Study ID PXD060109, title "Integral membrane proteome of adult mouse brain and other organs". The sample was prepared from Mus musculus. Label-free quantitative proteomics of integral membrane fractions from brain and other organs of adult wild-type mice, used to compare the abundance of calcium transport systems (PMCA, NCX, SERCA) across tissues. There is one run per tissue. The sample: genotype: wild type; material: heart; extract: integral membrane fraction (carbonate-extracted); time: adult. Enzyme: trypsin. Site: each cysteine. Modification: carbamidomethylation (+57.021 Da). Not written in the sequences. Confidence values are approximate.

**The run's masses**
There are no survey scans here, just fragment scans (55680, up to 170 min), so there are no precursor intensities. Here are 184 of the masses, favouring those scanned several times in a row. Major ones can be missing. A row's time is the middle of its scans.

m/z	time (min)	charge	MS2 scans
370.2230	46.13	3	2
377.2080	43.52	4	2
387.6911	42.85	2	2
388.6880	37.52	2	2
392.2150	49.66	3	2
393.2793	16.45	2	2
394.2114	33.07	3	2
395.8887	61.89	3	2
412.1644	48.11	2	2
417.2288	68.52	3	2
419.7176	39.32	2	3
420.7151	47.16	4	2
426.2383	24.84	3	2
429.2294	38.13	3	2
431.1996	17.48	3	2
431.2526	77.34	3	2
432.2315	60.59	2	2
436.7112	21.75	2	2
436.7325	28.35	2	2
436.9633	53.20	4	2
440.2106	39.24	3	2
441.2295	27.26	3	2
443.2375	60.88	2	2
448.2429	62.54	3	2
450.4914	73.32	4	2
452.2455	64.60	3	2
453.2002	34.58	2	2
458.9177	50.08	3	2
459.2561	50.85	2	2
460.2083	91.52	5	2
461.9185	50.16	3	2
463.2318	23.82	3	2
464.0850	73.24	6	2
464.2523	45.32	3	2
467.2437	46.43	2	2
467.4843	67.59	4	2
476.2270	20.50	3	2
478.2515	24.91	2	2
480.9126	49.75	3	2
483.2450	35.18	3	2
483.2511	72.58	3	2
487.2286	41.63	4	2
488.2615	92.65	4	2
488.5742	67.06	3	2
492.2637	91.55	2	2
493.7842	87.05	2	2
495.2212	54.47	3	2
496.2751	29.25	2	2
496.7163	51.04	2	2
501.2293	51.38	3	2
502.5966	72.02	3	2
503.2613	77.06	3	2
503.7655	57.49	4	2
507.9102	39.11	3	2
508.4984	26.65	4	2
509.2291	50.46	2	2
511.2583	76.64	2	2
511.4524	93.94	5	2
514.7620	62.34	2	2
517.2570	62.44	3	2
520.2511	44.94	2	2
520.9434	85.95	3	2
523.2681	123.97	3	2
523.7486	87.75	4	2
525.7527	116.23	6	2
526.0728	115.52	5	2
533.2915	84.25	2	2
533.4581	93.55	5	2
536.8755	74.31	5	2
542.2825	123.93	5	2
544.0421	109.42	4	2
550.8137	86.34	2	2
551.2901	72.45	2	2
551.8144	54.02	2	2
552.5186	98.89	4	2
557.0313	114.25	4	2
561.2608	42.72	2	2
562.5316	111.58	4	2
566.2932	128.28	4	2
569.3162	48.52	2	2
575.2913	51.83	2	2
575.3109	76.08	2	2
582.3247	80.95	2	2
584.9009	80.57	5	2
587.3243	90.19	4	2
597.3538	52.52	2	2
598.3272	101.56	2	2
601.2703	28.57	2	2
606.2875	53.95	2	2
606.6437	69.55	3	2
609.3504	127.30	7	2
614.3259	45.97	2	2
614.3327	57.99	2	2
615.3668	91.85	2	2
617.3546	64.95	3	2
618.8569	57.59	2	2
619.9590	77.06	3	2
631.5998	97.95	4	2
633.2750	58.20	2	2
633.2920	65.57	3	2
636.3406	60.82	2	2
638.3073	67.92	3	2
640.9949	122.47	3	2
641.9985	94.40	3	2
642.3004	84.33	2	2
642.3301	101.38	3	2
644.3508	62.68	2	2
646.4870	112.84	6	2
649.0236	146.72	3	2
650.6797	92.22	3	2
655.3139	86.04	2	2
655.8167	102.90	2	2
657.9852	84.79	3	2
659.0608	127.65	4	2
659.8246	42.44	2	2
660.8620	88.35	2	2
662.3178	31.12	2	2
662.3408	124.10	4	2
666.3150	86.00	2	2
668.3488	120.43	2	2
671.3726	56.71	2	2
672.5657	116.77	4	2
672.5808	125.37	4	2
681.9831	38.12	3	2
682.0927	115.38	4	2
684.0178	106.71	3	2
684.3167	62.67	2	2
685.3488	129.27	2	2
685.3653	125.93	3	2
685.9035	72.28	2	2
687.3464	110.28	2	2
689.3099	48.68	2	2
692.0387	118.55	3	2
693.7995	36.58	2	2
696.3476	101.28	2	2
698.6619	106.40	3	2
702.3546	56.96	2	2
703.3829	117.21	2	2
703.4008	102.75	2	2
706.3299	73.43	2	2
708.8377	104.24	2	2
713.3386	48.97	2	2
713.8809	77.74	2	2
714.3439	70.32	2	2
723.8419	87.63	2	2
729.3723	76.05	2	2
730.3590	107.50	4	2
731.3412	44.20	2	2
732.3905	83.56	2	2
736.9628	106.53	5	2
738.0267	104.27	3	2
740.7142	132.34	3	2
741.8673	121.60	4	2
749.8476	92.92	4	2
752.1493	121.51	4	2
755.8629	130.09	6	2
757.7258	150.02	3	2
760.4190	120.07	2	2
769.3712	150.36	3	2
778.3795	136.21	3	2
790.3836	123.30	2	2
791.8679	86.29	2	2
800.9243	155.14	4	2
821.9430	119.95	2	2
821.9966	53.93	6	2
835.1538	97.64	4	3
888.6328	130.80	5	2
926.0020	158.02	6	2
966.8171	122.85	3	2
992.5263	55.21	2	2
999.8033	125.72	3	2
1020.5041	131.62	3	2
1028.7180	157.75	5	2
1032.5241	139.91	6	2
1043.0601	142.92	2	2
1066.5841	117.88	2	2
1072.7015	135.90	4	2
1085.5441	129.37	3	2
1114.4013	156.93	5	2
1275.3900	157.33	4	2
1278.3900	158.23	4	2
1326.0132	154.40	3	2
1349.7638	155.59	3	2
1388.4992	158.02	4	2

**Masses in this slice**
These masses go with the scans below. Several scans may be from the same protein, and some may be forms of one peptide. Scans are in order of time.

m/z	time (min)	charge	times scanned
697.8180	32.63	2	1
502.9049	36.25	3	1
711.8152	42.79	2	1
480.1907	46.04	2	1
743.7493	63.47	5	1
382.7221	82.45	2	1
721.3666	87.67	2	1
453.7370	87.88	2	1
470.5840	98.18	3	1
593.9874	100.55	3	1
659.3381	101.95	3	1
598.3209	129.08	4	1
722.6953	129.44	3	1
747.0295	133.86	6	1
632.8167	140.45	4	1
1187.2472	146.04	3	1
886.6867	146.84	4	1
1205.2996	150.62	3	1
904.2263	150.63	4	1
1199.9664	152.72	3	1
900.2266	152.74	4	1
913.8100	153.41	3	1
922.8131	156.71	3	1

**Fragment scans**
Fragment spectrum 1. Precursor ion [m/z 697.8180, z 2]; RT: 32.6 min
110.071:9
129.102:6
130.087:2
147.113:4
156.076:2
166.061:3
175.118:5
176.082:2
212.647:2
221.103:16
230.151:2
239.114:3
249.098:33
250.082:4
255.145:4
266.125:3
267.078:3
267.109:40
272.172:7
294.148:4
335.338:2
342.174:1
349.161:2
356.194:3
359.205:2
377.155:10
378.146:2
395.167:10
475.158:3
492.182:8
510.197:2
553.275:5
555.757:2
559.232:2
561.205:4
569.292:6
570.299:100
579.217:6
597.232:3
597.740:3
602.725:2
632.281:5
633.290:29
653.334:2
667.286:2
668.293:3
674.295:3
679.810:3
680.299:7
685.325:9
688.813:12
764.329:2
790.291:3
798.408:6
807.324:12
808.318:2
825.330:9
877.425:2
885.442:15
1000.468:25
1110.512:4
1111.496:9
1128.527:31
Rank 1: EHQDSLDPNSPR
How sure: high, 99%
Annotation:
  110.071 H immonium
  175.118 y1
  239.114 a2
  249.098 b2-H2O
  255.145 y2-NH3
  266.125 int(HQ)
  267.109 b2
  272.172 y2
  342.174 y3-NH3
  359.205 y3
  377.155 b3-H2O
  378.146 b3-NH3
  395.167 b3
  492.182 b4-H2O
  510.197 b4
  553.275 y5-NH3
  555.757 y10-H2O(2+)
  570.299 y5
  579.217 b5-H2O
  597.232 b5
  633.290 y11(2+)
  668.293 y6-NH3
  685.325 y6
  688.813 prec-H2O(2+)
  798.408 y7
  807.324 b7-H2O
  808.318 b7-NH3
  825.330 b7
  885.442 y8
  1000.468 y9
  1110.512 y10-H2O
  1111.496 y10-NH3
  1128.527 y10

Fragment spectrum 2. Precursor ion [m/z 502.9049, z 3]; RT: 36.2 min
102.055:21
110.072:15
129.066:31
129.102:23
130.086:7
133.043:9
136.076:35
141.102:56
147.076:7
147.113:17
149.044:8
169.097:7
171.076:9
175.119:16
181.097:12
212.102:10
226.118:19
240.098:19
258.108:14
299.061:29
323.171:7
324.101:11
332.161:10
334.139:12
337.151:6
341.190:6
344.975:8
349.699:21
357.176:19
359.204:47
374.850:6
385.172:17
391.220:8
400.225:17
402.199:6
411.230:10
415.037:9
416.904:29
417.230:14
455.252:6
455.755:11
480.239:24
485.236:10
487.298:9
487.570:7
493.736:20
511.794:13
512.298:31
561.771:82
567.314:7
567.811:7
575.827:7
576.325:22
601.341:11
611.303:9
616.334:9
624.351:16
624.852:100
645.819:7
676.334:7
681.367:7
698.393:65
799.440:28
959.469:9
Rank 1: TAPDYGQGMNPISR
How sure: low, 55%
Close rivals: TAPDYGQGMNIPSR (very low, 5%)
The order of two neighbouring residues is in doubt.
Annotation (first sequence):
  136.076 Y immonium
  175.119 y1
  357.176 a4
  385.172 b4
  480.239 y9(2+)
  561.771 y10(2+)
  959.469 y9

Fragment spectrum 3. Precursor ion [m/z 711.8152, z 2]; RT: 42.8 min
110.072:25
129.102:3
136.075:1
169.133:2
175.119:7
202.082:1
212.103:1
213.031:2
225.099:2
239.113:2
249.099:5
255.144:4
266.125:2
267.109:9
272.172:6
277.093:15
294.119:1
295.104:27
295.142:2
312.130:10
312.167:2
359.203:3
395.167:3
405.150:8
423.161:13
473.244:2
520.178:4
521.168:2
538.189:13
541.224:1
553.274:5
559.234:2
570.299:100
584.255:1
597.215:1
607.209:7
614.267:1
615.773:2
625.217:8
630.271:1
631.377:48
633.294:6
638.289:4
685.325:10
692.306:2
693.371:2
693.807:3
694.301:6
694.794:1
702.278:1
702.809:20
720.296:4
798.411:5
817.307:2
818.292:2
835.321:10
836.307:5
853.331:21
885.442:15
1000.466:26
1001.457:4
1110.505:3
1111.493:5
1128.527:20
Compared with scan 1, the neutral mass is about 27.99 Da heavier. Shared peaks include scan 1's y3, y5, y6, y7, y8, y9, y10 and y11(2+). Shifted by that mass: scan 1's b2 to 295.104, b3 to 423.161, b4 to 538.189, b5 to 625.217, b7 to 853.331.
Rank 1: [+27.9949]-EHQDSLDPNSPR
How sure: fairly high, 90%
Annotation:
  110.072 H immonium
  175.119 y1
  202.082 int(NS)
  212.103 int(PN)
  255.144 y2-NH3
  266.125 int(HQ)
  267.109 a2
  272.172 y2
  277.093 b2-H2O
  295.104 b2
  359.203 y3
  395.167 a3
  405.150 b3-H2O
  423.161 b3
  473.244 y4
  520.178 b4-H2O
  521.168 b4-NH3
  538.189 b4
  553.274 y5-NH3
  570.299 y5
  607.209 b5-H2O
  625.217 b5
  633.294 y11(2+)
  685.325 y6
  702.809 prec-H2O(2+)
  720.296 b6-H2O
  798.411 y7
  835.321 b7-H2O
  836.307 b7-NH3
  853.331 b7
  885.442 y8
  1000.466 y9
  1111.493 y10-NH3
  1128.527 y10

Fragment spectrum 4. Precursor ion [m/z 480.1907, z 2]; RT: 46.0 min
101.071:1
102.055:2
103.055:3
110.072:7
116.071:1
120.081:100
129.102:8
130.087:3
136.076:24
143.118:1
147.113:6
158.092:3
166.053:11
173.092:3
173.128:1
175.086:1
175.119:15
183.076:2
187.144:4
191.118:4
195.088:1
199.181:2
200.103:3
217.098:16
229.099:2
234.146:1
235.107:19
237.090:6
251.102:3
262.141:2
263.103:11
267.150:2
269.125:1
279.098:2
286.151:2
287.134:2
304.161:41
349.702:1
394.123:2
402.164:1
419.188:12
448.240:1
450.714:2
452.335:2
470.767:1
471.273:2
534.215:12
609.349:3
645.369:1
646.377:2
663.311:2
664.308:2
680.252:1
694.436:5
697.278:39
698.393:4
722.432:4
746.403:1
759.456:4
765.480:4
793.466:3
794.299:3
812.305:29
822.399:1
Rank 1: FDYDDER
How sure: high, 99%
Annotation:
  102.055 E immonium
  120.081 F immonium
  136.076 Y immonium
  158.092 y1-NH3
  175.119 y1
  235.107 a2
  251.102 int(DY-CO)
  263.103 b2
  279.098 int(DY)
  286.151 y2-H2O
  287.134 y2-NH3
  304.161 y2
  394.123 int(DYD)
  402.164 y3-NH3
  419.188 y3
  534.215 y4
  680.252 y5-NH3
  697.278 y5
  794.299 y6-H2O
  812.305 y6

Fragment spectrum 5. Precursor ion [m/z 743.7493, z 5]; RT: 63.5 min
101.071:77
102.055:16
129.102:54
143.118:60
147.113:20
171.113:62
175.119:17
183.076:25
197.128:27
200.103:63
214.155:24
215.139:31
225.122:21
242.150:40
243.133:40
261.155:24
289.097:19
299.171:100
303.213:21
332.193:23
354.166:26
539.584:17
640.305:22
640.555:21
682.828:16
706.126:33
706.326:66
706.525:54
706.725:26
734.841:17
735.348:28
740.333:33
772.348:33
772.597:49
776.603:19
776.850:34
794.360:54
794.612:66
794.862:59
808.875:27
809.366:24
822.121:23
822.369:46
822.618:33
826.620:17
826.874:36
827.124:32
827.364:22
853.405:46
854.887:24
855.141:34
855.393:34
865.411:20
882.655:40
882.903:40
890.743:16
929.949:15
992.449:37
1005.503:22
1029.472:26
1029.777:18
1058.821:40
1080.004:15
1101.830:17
Rank 1: VAQLEAQCQE[+14.0157]PCKDSVQIHDTTGKDCQEIANK
How sure: very low, 10%
Close rivals: VAQLE[+14.0157]AQCQEPCKDSVQIHDTTGKDCQEIANK (very low, 10%); VAQLEAQCQEPCK[+14.0157]DSVQIHDTTGKDCQEIANK (very low, 10%)
The doubt is over which residue is modified.
Annotation (first sequence):
  101.071 Q immonium
  102.055 E immonium
  129.102 y1-H2O
  143.118 a2
  147.113 y1
  171.113 b2
  261.155 y2
  299.171 b3
  332.193 y3
  539.584 y14(3+)
  682.828 y12(2+)
  740.333 y13(2+)
  808.875 y14(2+)
  827.364 b14-H2O(2+)
  865.411 y15(2+)
  992.449 y25(3+)
  1058.821 y27(3+)
  1080.004 y19(2+)
  1101.830 y28(3+)

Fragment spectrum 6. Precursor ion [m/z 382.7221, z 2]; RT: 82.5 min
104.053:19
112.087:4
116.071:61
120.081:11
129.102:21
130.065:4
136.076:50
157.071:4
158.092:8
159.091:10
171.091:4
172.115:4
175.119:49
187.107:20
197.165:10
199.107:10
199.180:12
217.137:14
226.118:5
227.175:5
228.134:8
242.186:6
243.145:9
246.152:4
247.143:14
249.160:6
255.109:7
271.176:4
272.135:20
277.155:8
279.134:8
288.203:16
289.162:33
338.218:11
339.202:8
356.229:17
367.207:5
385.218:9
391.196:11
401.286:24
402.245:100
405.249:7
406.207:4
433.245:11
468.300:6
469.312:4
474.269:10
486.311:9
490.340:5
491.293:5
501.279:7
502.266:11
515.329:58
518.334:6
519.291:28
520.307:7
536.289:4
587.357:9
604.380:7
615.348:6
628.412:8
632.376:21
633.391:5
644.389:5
Rank 1: no reliable match
Part of the spectrum fits: KNLYLLLNR [z=3] - y1 175.119, b2 243.145, y2 289.162, b3 356.229, y3 402.245, y4 515.329, b4 519.291, y5 628.412, b5 632.376

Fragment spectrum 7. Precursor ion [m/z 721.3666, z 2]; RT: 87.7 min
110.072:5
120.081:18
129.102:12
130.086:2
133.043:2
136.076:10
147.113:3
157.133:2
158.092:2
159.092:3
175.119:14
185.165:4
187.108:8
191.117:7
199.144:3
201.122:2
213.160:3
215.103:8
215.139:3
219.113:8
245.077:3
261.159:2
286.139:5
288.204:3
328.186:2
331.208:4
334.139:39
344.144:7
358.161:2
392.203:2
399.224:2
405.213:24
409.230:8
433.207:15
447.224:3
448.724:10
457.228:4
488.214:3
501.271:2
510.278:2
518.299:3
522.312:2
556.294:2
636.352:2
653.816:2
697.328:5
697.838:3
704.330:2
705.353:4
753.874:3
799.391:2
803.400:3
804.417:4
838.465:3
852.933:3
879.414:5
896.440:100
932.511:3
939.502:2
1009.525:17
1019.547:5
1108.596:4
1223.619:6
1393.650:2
Rank 1: FADVIPM[+31.9898]NLPHR
How sure: fairly high, 90%
Annotation:
  110.072 H immonium
  120.081 F immonium
  158.092 y1-NH3
  175.119 y1
  185.165 int(VI-CO)
  187.108 int(DV-CO)
  191.117 a2
  213.160 int(VI)
  215.103 int(DV)
  219.113 b2
  286.139 int(ADV)
  328.186 int(DVI)
  334.139 b3
  392.203 y3-NH3
  399.224 int(ADVI)
  405.213 a4
  409.230 y3
  433.207 b4
  448.724 y7(2+)
  488.214 int(IPM[+31.9898]N)
  522.312 y4
  636.352 y5
  799.391 y6
  879.414 y7-NH3
  896.440 y7
  1009.525 y8
  1108.596 y9
  1223.619 y10

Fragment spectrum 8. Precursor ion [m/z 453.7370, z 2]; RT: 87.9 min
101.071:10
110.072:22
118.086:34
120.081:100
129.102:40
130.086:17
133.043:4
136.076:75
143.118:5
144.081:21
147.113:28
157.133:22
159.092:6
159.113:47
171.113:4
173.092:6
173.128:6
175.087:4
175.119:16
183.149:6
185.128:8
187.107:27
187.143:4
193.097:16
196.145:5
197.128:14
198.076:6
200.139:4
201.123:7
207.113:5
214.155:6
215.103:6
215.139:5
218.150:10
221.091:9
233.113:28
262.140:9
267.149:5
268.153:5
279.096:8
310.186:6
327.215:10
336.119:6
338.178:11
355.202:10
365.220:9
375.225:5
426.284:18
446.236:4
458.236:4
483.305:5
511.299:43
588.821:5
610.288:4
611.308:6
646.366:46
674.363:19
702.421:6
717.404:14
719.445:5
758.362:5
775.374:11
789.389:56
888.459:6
Rank 1: no reliable match

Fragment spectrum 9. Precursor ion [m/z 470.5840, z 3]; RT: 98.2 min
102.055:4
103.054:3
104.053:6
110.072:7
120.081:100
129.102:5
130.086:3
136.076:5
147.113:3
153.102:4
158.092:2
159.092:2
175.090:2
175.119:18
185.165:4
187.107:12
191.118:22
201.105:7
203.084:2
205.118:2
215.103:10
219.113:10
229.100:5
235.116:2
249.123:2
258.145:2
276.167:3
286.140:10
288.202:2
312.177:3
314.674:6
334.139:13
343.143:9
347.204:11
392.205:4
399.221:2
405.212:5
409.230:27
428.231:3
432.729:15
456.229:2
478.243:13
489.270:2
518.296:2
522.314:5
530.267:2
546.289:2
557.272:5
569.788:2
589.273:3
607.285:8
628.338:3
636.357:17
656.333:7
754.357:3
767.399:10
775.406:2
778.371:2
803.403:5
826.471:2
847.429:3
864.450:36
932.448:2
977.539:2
Compared with scan 7, the neutral mass is about 31.99 Da lighter. The peaks in common include scan 7's b2, b3, y1, y3, y4 and y5. Moved by the same mass, divided by the ion's charge: scan 7's y6 to 767.399, y7 to 864.450, y7(2+) to 432.729, y8 to 977.539.
Rank 1: FADVIPMNLPHR
How sure: high, 99%
Annotation:
  104.053 M immonium
  110.072 H immonium
  120.081 F immonium
  158.092 y1-NH3
  175.119 y1
  187.107 int(DV-CO)
  191.118 a2
  201.105 int(PM-CO)
  205.118 y3(2+)
  215.103 int(DV)
  219.113 b2
  229.100 int(PM)
  286.140 int(ADV)
  312.177 y2
  334.139 b3
  343.143 int(PMN)
  392.205 y3-NH3
  399.221 int(ADVI)
  409.230 y3
  432.729 y7(2+)
  456.229 int(IPMN)
  489.270 y8(2+)
  518.296 a5
  522.314 y4
  546.289 b5
  636.357 y5
  767.399 y6
  847.429 y7-NH3
  864.450 y7
  977.539 y8

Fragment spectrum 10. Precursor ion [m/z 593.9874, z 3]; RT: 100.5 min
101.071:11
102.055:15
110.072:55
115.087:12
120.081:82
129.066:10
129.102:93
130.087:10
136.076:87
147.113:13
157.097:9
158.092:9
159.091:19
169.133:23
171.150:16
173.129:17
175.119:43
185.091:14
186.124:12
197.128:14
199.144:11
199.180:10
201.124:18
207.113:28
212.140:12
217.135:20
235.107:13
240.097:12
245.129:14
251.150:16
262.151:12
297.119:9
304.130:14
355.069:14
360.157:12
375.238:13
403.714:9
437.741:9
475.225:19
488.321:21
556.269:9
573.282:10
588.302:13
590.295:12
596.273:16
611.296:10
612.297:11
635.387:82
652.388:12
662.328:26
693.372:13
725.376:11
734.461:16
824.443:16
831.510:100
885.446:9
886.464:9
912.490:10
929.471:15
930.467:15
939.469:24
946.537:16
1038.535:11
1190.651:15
Rank 1: KM[+15.9949]EGKPFDPVFILSR
How sure: high, 99%
Annotation:
  102.055 E immonium
  120.081 F immonium
  158.092 y1-NH3
  175.119 y1
  212.140 b2-CH4SO
  245.129 y2-NH3
  262.151 y2
  360.157 int(PFD)
  375.238 y3
  475.225 b8(2+)
  488.321 y4
  573.282 b10(2+)
  588.302 prec-NH3(3+)
  590.295 b5
  635.387 y5
  734.461 y6
  831.510 y7
  885.446 b8-CH4SO
  946.537 y8
  1190.651 y10

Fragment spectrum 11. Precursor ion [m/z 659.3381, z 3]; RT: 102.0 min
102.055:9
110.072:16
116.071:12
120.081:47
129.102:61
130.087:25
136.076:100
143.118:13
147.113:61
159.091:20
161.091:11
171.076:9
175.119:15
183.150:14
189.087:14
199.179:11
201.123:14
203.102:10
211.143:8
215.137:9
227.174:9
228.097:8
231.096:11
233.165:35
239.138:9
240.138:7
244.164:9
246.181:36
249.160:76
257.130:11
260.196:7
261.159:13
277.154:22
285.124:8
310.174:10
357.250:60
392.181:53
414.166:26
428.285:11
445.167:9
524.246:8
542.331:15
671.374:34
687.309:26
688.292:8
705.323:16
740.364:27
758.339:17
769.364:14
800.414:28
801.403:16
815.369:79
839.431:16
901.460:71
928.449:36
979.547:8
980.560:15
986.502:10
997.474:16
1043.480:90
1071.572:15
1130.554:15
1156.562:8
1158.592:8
Rank 1: IFNSGADLSGITEENAPLK
How sure: high, 99%
Annotation:
  102.055 E immonium
  120.081 F immonium
  129.102 y1-H2O
  130.087 y1-NH3
  147.113 y1
  233.165 a2
  260.196 y2
  261.159 b2
  357.250 y3
  428.285 y4
  542.331 y5
  671.374 y6
  687.309 b7-H2O
  688.292 b7-NH3
  705.323 b7
  800.414 y7
  801.403 y16(2+)
  901.460 y8
  1071.572 y10
  1158.592 y11

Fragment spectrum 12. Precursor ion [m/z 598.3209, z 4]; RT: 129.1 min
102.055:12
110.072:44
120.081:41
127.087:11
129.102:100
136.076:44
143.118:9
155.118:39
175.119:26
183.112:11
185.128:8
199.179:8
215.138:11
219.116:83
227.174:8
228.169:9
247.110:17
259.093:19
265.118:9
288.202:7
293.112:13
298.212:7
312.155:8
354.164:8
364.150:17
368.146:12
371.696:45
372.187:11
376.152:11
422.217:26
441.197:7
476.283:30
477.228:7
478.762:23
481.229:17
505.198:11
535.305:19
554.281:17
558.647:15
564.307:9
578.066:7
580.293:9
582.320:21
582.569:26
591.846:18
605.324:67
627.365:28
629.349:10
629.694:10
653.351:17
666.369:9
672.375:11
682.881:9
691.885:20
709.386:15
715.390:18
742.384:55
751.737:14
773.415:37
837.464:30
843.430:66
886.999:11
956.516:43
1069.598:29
Rank 1: M[+15.9949]VEEIVKYEALLLTHETSIR
How sure: high, 99%
Annotation:
  102.055 E immonium
  110.072 H immonium
  136.076 Y immonium
  175.119 y1
  183.112 b2-CH4SO
  185.128 int(AL)
  199.179 int(LL-CO)
  215.138 int(LT)
  219.116 a2
  227.174 int(LL)
  228.169 int(VK)
  247.110 b2
  259.093 int(EE)
  265.118 int(YE-CO)
  288.202 y2
  293.112 int(YE)
  298.212 int(ALL)
  312.155 b3-CH4SO
  364.150 int(YEA)
  371.696 y6(2+)
  376.152 b3
  422.217 y7(2+)
  441.197 b4-CH4SO
  476.283 y4
  478.762 y8(2+)
  505.198 b4
  535.305 y9(2+)
  554.281 b5-CH4SO
  558.647 y14(3+)
  582.320 prec-CH4SO(4+)
  582.569 prec-CH4SO(4+) M+1
  591.846 y10(2+)
  605.324 y5
  627.365 y11(2+)
  653.351 b6-CH4SO
  672.375 y17(3+)
  682.881 y12-H2O(2+)
  691.885 y12(2+)
  715.390 y18(3+)
  742.384 y6
  773.415 y13(2+)
  837.464 y14(2+)
  843.430 y7
  886.999 y15(2+)
  956.516 y8
  1069.598 y9

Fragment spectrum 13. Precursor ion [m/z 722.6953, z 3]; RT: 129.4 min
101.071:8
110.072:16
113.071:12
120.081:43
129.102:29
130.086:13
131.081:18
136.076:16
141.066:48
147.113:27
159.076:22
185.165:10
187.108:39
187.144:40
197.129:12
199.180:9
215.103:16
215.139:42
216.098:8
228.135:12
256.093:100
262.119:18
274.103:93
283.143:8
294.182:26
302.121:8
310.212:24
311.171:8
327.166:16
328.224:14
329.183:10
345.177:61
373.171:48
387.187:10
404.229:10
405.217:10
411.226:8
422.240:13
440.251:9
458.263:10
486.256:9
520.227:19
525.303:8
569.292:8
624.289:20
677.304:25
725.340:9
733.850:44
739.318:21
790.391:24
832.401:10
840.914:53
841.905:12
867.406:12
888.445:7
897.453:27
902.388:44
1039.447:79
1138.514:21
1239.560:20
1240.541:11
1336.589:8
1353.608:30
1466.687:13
Rank 1: GTDVITLLNTVHYDSDQFK
How sure: high, 99%
Annotation:
  101.071 Q immonium
  110.072 H immonium
  120.081 F immonium
  129.102 y1-H2O
  130.086 y1-NH3
  131.081 a2
  136.076 Y immonium
  141.066 b2-H2O
  147.113 y1
  159.076 b2
  187.108 int(DV-CO)
  187.144 int(IT-CO)
  197.129 int(IT-H2O)
  215.103 int(DV)
  215.139 int(IT)
  216.098 int(NT)
  228.135 int(LN)
  256.093 b3-H2O
  274.103 b3
  294.182 y2
  310.212 int(ITL-H2O)
  311.171 int(LNT-H2O)
  328.224 int(ITL)
  329.183 int(LNT)
  345.177 a4
  373.171 b4
  404.229 y3-H2O
  405.217 y3-NH3
  422.240 y3
  458.263 a5
  486.256 b5
  520.227 y8(2+)
  569.292 b6-H2O
  677.304 y11(2+)
  725.340 y12-NH3(2+)
  733.850 y12(2+)
  739.318 y6
  790.391 y13(2+)
  832.401 y14-NH3(2+)
  840.914 y14(2+)
  888.445 y15-H2O(2+)
  897.453 y15(2+)
  902.388 y7
  1039.447 y8
  1138.514 y9
  1239.560 y10
  1336.589 y11-NH3
  1353.608 y11
  1466.687 y12

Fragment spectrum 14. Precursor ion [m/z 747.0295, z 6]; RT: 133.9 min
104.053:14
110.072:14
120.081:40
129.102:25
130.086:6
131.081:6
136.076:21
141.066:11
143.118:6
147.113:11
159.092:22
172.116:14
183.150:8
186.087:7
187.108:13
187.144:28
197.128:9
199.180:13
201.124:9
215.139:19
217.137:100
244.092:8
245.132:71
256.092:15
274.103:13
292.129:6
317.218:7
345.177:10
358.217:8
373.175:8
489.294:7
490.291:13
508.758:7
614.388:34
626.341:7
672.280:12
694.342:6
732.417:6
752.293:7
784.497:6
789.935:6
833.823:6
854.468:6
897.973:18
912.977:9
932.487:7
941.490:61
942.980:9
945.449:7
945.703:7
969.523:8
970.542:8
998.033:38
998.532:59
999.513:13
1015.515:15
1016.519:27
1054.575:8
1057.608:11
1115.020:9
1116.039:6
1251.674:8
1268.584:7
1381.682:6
Against scan 13, the neutral mass is about 2311.07 Da heavier. The peaks in common include that scan's b3, b4 and y1.
Rank 1: GTDVITLLNTVHYDSDQFKTPQEFNPEHFLDDNHSFKK
How sure: low, 60%
Annotation:
  110.072 H immonium
  120.081 F immonium
  129.102 y1-H2O
  130.086 y1-NH3
  131.081 a2
  136.076 Y immonium
  141.066 b2-H2O
  147.113 y1
  256.092 b3-H2O
  274.103 b3
  345.177 a4
  373.175 b4
  694.342 y11(2+)
  1115.020 y18(2+)
  1116.039 b20-H2O(2+)

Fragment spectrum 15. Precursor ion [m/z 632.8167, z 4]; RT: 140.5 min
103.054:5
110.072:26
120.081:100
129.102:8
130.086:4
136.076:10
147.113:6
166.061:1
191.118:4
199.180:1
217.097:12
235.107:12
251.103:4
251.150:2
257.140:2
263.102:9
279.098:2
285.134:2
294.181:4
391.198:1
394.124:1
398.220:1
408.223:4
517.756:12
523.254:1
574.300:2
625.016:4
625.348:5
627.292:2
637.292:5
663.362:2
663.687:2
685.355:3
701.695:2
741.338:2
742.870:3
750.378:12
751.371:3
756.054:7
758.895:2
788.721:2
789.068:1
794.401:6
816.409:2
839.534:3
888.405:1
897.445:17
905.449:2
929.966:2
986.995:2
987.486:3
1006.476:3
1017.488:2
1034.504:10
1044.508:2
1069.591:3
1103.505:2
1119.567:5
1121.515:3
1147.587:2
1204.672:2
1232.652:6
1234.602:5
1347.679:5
Rank 1: FDYDDERLLTIIHFINDNFK
How sure: high, 99%
Annotation:
  110.072 H immonium
  120.081 F immonium
  129.102 y1-H2O
  130.086 y1-NH3
  136.076 Y immonium
  147.113 y1
  235.107 a2
  251.103 int(DY-CO)
  251.150 int(IH)
  257.140 int(HF-CO)
  263.102 b2
  279.098 int(DY)
  285.134 int(HF)
  294.181 y2
  391.198 y3-NH3
  394.124 int(DYD)
  398.220 int(IHF)
  408.223 y3
  517.756 y8(2+)
  523.254 y4
  574.300 y9(2+)
  625.016 y15(3+)
  625.348 y15(3+) M+1
  637.292 y5
  663.362 y16(3+)
  701.695 y17(3+)
  750.378 y6
  756.054 y18(3+)
  794.401 y19(3+)
  816.409 b13(2+)
  897.445 y7
  1034.504 y8
  1147.587 y9

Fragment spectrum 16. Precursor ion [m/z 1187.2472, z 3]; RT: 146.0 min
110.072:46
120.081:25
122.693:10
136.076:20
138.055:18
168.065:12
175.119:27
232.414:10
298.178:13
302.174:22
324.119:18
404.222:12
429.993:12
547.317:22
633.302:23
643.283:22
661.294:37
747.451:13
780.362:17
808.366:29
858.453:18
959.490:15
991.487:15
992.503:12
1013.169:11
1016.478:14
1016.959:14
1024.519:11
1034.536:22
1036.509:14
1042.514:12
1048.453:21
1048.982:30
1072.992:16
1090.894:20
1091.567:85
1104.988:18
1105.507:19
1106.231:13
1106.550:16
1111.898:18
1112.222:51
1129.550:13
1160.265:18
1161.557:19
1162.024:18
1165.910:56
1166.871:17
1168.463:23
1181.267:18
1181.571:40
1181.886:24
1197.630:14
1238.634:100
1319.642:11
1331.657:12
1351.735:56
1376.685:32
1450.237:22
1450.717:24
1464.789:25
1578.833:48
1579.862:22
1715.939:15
Rank 1: [-17.0265]-QDPLSHFNMDTLLM[+15.9949]TTHNLLFGGTETVGTTLR
How sure: medium, 80%
Close rivals: [-17.0265]-QDPLSHFNM[+15.9949]DTLLMTTHNLLFGGTETVGTTLR (very low, 10%)
The doubt is over which residue is modified.
Annotation (first sequence):
  110.072 H immonium
  120.081 F immonium
  175.119 y1
  298.178 int(PLS)
  324.119 b3
  547.317 y5
  633.302 a6
  643.283 b6-H2O
  661.294 b6
  780.362 a7
  808.366 b7
  858.453 y16(2+)
  959.490 y18(2+)
  1024.519 y19-NH3(2+)
  1034.536 y10
  1048.453 b18(2+)
  1091.567 y11
  1104.988 b19(2+)
  1161.557 b20(2+)
  1165.910 prec-CH4SO(3+)
  1168.463 b10
  1181.571 prec-NH3(3+)
  1238.634 y12
  1319.642 y24(2+)
  1351.735 y13
  1376.685 y25(2+)
  1450.237 y26(2+)
  1464.789 y14
  1578.833 y15
  1715.939 y16

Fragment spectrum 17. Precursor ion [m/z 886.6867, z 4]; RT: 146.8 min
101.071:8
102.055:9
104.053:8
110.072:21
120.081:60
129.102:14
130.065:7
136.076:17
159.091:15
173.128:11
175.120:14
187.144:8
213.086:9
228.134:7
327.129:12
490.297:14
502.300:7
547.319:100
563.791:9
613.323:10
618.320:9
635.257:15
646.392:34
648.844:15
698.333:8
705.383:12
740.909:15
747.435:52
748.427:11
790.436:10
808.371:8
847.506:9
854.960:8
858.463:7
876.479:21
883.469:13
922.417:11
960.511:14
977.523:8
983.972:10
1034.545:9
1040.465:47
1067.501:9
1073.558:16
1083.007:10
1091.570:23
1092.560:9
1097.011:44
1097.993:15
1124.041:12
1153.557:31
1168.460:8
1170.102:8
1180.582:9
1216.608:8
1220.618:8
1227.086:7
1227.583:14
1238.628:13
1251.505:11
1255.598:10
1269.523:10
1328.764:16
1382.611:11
Rank 1: [-17.0265]-QDPLSHFNMDTLLMTTHNLLFGGTETVGTTLR
How sure: high, 99%
Annotation:
  101.071 Q immonium
  102.055 E immonium
  104.053 M immonium
  110.072 H immonium
  120.081 F immonium
  175.120 y1
  213.086 int(DP)
  228.134 int(NL)
  490.297 y4
  547.319 y5
  635.257 b11(2+)
  646.392 y6
  747.435 y7
  808.371 b7
  858.463 y16(2+)
  876.479 y8
  922.417 b8
  960.511 y9-NH3
  977.523 y9
  1034.545 y10
  1040.465 b18(2+)
  1073.558 y11-H2O
  1091.570 y11
  1097.011 b19(2+)
  1153.557 b20(2+)
  1168.460 b10
  1220.618 y12-H2O
  1227.086 b21(2+)
  1227.583 b21(2+) M+1
  1238.628 y12
  1251.505 b11-H2O
  1255.598 b22(2+)
  1269.523 b11
  1382.611 b12

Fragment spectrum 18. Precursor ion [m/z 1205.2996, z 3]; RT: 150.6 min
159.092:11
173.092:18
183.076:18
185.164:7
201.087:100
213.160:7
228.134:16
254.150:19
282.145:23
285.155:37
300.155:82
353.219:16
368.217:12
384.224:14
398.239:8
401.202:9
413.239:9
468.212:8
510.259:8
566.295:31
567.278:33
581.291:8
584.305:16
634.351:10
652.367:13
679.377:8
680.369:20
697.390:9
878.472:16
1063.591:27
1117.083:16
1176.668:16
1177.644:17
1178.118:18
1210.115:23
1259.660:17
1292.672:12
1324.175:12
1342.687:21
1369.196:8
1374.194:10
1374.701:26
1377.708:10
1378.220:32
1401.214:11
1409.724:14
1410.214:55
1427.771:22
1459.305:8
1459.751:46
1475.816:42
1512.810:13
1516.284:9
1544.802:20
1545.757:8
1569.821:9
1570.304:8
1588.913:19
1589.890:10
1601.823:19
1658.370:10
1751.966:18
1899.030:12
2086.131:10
Rank 1: EAVLNGLVATEVWM[+15.9949]WFYIGEIIGKRGIVGYDV
How sure: fairly high, 90%
Annotation:
  159.092 W immonium
  173.092 a2
  183.076 b2-H2O
  185.164 int(VL-CO)
  201.087 b2
  213.160 int(VL)
  228.134 int(LN)
  282.145 b3-H2O
  285.155 int(LNG)
  300.155 b3
  384.224 int(VLNG)
  398.239 int(AVLN)
  401.202 int(VATE)
  413.239 b4
  510.259 b5-NH3
  566.295 b6-H2O
  567.278 b6-NH3
  584.305 b6
  679.377 b7-H2O
  680.369 b7-NH3
  697.390 b7
  878.472 y8
  1063.591 y10
  1176.668 y11
  1374.194 y23(2+)
  1374.701 y23(2+) M+1
  1377.708 y24-CH4SO(2+)
  1401.214 y24-NH3(2+)
  1409.724 y24(2+)
  1475.816 y14
  1588.913 y15
  1751.966 y16
  1899.030 y17

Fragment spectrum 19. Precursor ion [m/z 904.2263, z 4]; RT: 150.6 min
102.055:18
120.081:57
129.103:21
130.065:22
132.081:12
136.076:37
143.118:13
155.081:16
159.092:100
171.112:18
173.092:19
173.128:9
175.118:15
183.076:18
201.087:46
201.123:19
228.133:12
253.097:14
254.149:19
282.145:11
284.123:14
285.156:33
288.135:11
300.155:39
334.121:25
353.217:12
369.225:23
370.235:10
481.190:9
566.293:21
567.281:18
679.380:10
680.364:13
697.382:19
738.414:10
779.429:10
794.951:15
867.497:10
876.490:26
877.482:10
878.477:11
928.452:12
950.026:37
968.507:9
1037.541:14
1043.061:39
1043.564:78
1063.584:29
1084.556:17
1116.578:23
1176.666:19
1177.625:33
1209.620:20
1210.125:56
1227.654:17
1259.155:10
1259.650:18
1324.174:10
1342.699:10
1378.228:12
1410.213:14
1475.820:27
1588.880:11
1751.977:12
Same neutral mass as scan 18, in a different charge state and at about the same time. Recurring here: scan 18's b3, b7, y8, y10, y11, y14, y15 and y16.
Rank 1: EAVLNGLVATEVWM[+15.9949]WFYIGEIIGKRGIVGYDV
How sure: fairly high, 90%
Annotation:
  102.055 a1
  120.081 F immonium
  136.076 Y immonium
  143.118 int(AV-CO)
  159.092 W immonium
  171.112 int(AV)
  173.092 a2
  183.076 b2-H2O
  201.087 b2
  228.133 int(LN)
  282.145 b3-H2O
  285.156 int(LNG)
  300.155 b3
  334.121 int(WM[+15.9949])
  481.190 int(M[+15.9949]WF)
  566.293 b6-H2O
  567.281 b6-NH3
  679.380 b7-H2O
  680.364 b7-NH3
  697.382 b7
  738.414 y14(2+)
  779.429 b8-NH3
  794.951 y15(2+)
  867.497 b9
  876.490 y16(2+)
  878.477 y8
  950.026 y17(2+)
  1043.061 y18(2+)
  1043.564 y18(2+) M+1
  1063.584 y10
  1116.578 y19(2+)
  1176.666 y11
  1177.625 y20-CH4SO(2+)
  1209.620 y20(2+)
  1210.125 y20(2+) M+1
  1259.155 y21(2+)
  1259.650 y21(2+) M+1
  1475.820 y14
  1588.880 y15
  1751.977 y16

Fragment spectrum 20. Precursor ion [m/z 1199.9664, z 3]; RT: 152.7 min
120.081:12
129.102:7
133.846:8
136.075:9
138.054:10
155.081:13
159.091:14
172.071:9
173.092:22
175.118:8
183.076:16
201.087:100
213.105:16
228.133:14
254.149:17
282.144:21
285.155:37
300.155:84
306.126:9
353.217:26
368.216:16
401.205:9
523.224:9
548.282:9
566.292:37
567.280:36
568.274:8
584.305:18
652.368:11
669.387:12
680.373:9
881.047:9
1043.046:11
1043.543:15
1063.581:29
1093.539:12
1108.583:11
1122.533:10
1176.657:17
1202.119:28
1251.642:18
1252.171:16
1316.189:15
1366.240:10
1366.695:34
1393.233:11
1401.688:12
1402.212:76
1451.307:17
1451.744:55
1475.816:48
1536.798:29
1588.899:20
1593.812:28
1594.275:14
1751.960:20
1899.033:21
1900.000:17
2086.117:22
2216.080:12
Relative to scan 19, the neutral mass is about 16.00 Da lighter. Recurring here: that scan's b2, b3, y10, y11, y14, y15, y16 and y18(2+). Shifted by that mass, divided by the ion's charge: that scan's y19(2+) to 1108.583.
Rank 1: EAVLNGLVATEVWMWFYIGEIIGKRGIVGYDV
How sure: fairly high, 90%
Annotation:
  120.081 F immonium
  136.075 Y immonium
  159.091 W immonium
  172.071 int(NG)
  173.092 a2
  183.076 b2-H2O
  201.087 b2
  228.133 int(LN)
  282.144 b3-H2O
  285.155 int(LNG)
  300.155 b3
  566.292 b6-H2O
  567.280 b6-NH3
  584.305 b6
  680.373 b7-NH3
  1043.046 y18(2+)
  1043.543 y18(2+) M+1
  1063.581 y10
  1108.583 y19(2+)
  1176.657 y11
  1393.233 y24-NH3(2+)
  1475.816 y14
  1588.899 y15
  1751.960 y16
  1899.033 y17

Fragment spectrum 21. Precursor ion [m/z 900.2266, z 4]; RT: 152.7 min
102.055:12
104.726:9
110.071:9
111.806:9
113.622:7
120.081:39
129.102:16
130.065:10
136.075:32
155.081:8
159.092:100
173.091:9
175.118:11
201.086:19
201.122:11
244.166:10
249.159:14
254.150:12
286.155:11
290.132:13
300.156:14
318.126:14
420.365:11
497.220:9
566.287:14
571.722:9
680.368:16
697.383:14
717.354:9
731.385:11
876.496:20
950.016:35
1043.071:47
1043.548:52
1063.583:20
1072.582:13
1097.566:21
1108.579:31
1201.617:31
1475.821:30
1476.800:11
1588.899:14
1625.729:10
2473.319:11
Same neutral mass as scan 20, in a different charge state and at about the same time. Recurring here: that scan's b2, b3, y10, y14, y15 and y19(2+).
Rank 1: EAVLNGLVATEVWMWFYIGEIIGKRGIVGYDV
How sure: fairly high, 90%
Annotation:
  102.055 a1
  120.081 F immonium
  136.075 Y immonium
  159.092 W immonium
  173.091 a2
  201.086 b2
  286.155 int(VW)
  290.132 int(WM-CO)
  300.156 b3
  318.126 int(WM)
  497.220 int(WFY)
  566.287 b6-H2O
  680.368 b7-NH3
  697.383 b7
  876.496 y16(2+)
  950.016 y17(2+)
  1043.071 y18(2+)
  1063.583 y10
  1097.566 b11
  1108.579 y19(2+)
  1201.617 y20(2+)
  1475.821 y14
  1588.899 y15

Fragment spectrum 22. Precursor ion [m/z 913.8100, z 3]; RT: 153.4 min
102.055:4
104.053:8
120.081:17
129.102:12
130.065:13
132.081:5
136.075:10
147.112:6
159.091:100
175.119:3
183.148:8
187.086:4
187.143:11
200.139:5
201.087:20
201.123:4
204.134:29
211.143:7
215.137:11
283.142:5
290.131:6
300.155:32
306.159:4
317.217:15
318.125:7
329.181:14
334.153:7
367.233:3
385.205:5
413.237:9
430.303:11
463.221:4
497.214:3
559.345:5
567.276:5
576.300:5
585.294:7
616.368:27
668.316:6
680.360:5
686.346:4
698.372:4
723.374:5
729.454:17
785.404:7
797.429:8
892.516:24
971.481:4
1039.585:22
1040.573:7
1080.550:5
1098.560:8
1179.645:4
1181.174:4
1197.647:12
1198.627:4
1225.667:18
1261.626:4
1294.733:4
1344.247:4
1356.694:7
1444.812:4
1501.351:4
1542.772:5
Compared with scan 18, this peptide measures about 874.47 Da lighter. Shared peaks include scan 18's b2, b3 and b4.
Rank 1: EAVLN[+0.9840]GLVATEVWMWFYIGEIIGK
How sure: fairly high, 95%
Annotation:
  102.055 a1
  104.053 M immonium
  120.081 F immonium
  129.102 y1-H2O
  136.075 Y immonium
  147.112 y1
  159.091 W immonium
  201.087 b2
  204.134 y2
  290.131 int(WM-CO)
  300.155 b3
  306.159 int(WF-CO)
  317.217 y3
  318.125 int(WM)
  334.153 int(WF)
  385.205 int(VLN[+0.9840]G)
  413.237 b4
  430.303 y4
  463.221 int(YIGE)
  497.214 int(WFY)
  559.345 y5
  567.276 b6-H2O
  585.294 b6
  616.368 y6
  680.360 b7-H2O
  698.372 b7
  729.454 y7
  797.429 b8
  892.516 y8
  1039.585 y9
  1080.550 b11-H2O
  1098.560 b11
  1179.645 b12-H2O
  1197.647 b12
  1225.667 y10
  1356.694 y11
  1542.772 y12

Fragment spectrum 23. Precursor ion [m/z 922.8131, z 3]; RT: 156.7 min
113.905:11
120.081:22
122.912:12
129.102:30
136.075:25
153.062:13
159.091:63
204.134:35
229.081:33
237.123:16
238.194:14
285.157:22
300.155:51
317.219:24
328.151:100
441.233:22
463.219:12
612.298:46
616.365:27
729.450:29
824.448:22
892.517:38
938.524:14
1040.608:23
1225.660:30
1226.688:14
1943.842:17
Rank 1: [+27.9949]-EAVLNGLVATEVWMWFYIGEIIGK
How sure: low, 40%
Annotation:
  120.081 F immonium
  129.102 y1-H2O
  136.075 Y immonium
  159.091 W immonium
  204.134 y2
  229.081 b2
  285.157 int(LNG)
  300.155 a3
  317.219 y3
  328.151 b3
  441.233 b4
  463.219 int(YIGE)
  612.298 b6
  616.365 y6
  729.450 y7
  824.448 b8
  892.517 y8
  1225.660 y10

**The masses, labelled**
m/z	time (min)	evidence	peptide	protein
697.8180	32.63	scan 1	EHQDSLDPNSPR	Cyp2f2
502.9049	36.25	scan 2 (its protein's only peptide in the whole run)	TAPDYGQGMNPISR (uncertain)	Stau1, if the peptide is right (rests on one peptide)
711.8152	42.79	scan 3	[+27.9949]-EHQDSLDPNSPR	Cyp2f2
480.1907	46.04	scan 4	FDYDDER	Cyp2f2
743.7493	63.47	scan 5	VAQLEAQCQE[+14.0157]PCKDSVQIHDTTGKDCQEIANK (only a guess)	Fgg, if the peptide is right
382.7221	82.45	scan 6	unassigned	-
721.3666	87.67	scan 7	FADVIPM[+31.9898]NLPHR	Cyp2f2
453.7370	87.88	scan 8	unassigned	-
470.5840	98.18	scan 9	FADVIPMNLPHR	Cyp2f2
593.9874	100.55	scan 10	KM[+15.9949]EGKPFDPVFILSR	Cyp2f2
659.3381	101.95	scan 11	IFNSGADLSGITEENAPLK	Serpina1e
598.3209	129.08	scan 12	M[+15.9949]VEEIVKYEALLLTHETSIR	Fgg
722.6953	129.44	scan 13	GTDVITLLNTVHYDSDQFK	Cyp2f2
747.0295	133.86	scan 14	GTDVITLLNTVHYDSDQFKTPQEFNPEHFLDDNHSFKK (uncertain)	Cyp2f2, if the peptide is right
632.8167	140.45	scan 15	FDYDDERLLTIIHFINDNFK	Cyp2f2
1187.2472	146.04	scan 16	[-17.0265]-QDPLSHFNMDTLLM[+15.9949]TTHNLLFGGTETVGTTLR (site uncertain)	Cyp2f2
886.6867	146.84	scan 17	[-17.0265]-QDPLSHFNMDTLLMTTHNLLFGGTETVGTTLR	Cyp2f2
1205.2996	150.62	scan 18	EAVLNGLVATEVWM[+15.9949]WFYIGEIIGKRGIVGYDV	Atp5mg
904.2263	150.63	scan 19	EAVLNGLVATEVWM[+15.9949]WFYIGEIIGKRGIVGYDV	Atp5mg
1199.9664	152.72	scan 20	EAVLNGLVATEVWMWFYIGEIIGKRGIVGYDV	Atp5mg
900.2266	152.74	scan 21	EAVLNGLVATEVWMWFYIGEIIGKRGIVGYDV	Atp5mg
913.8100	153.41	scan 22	EAVLN[+0.9840]GLVATEVWMWFYIGEIIGK	Atp5mg
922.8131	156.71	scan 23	[+27.9949]-EAVLNGLVATEVWMWFYIGEIIGK (only a guess)	Atp5mg, if the peptide is right

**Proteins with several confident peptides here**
- Scans 1, 3, 4, 7, 9, 10, 13, 15, 16 and 17: 7 peptides of Cytochrome P450 2F2 (Cyp2f2, P33267). These scans cover residues 159-173, 188-207, 251-262, 277-308, 359-370 and 385-403 of its 491 residues. Scan 14 may belong here too.
- Scans 18, 19, 20, 21 and 22: 2 peptides of ATP synthase F(0) complex subunit g, mitochondrial (Atp5mg, Q9CPQ8). These scans cover residues 72-103 of its 103 residues. Scan 23 may belong here too.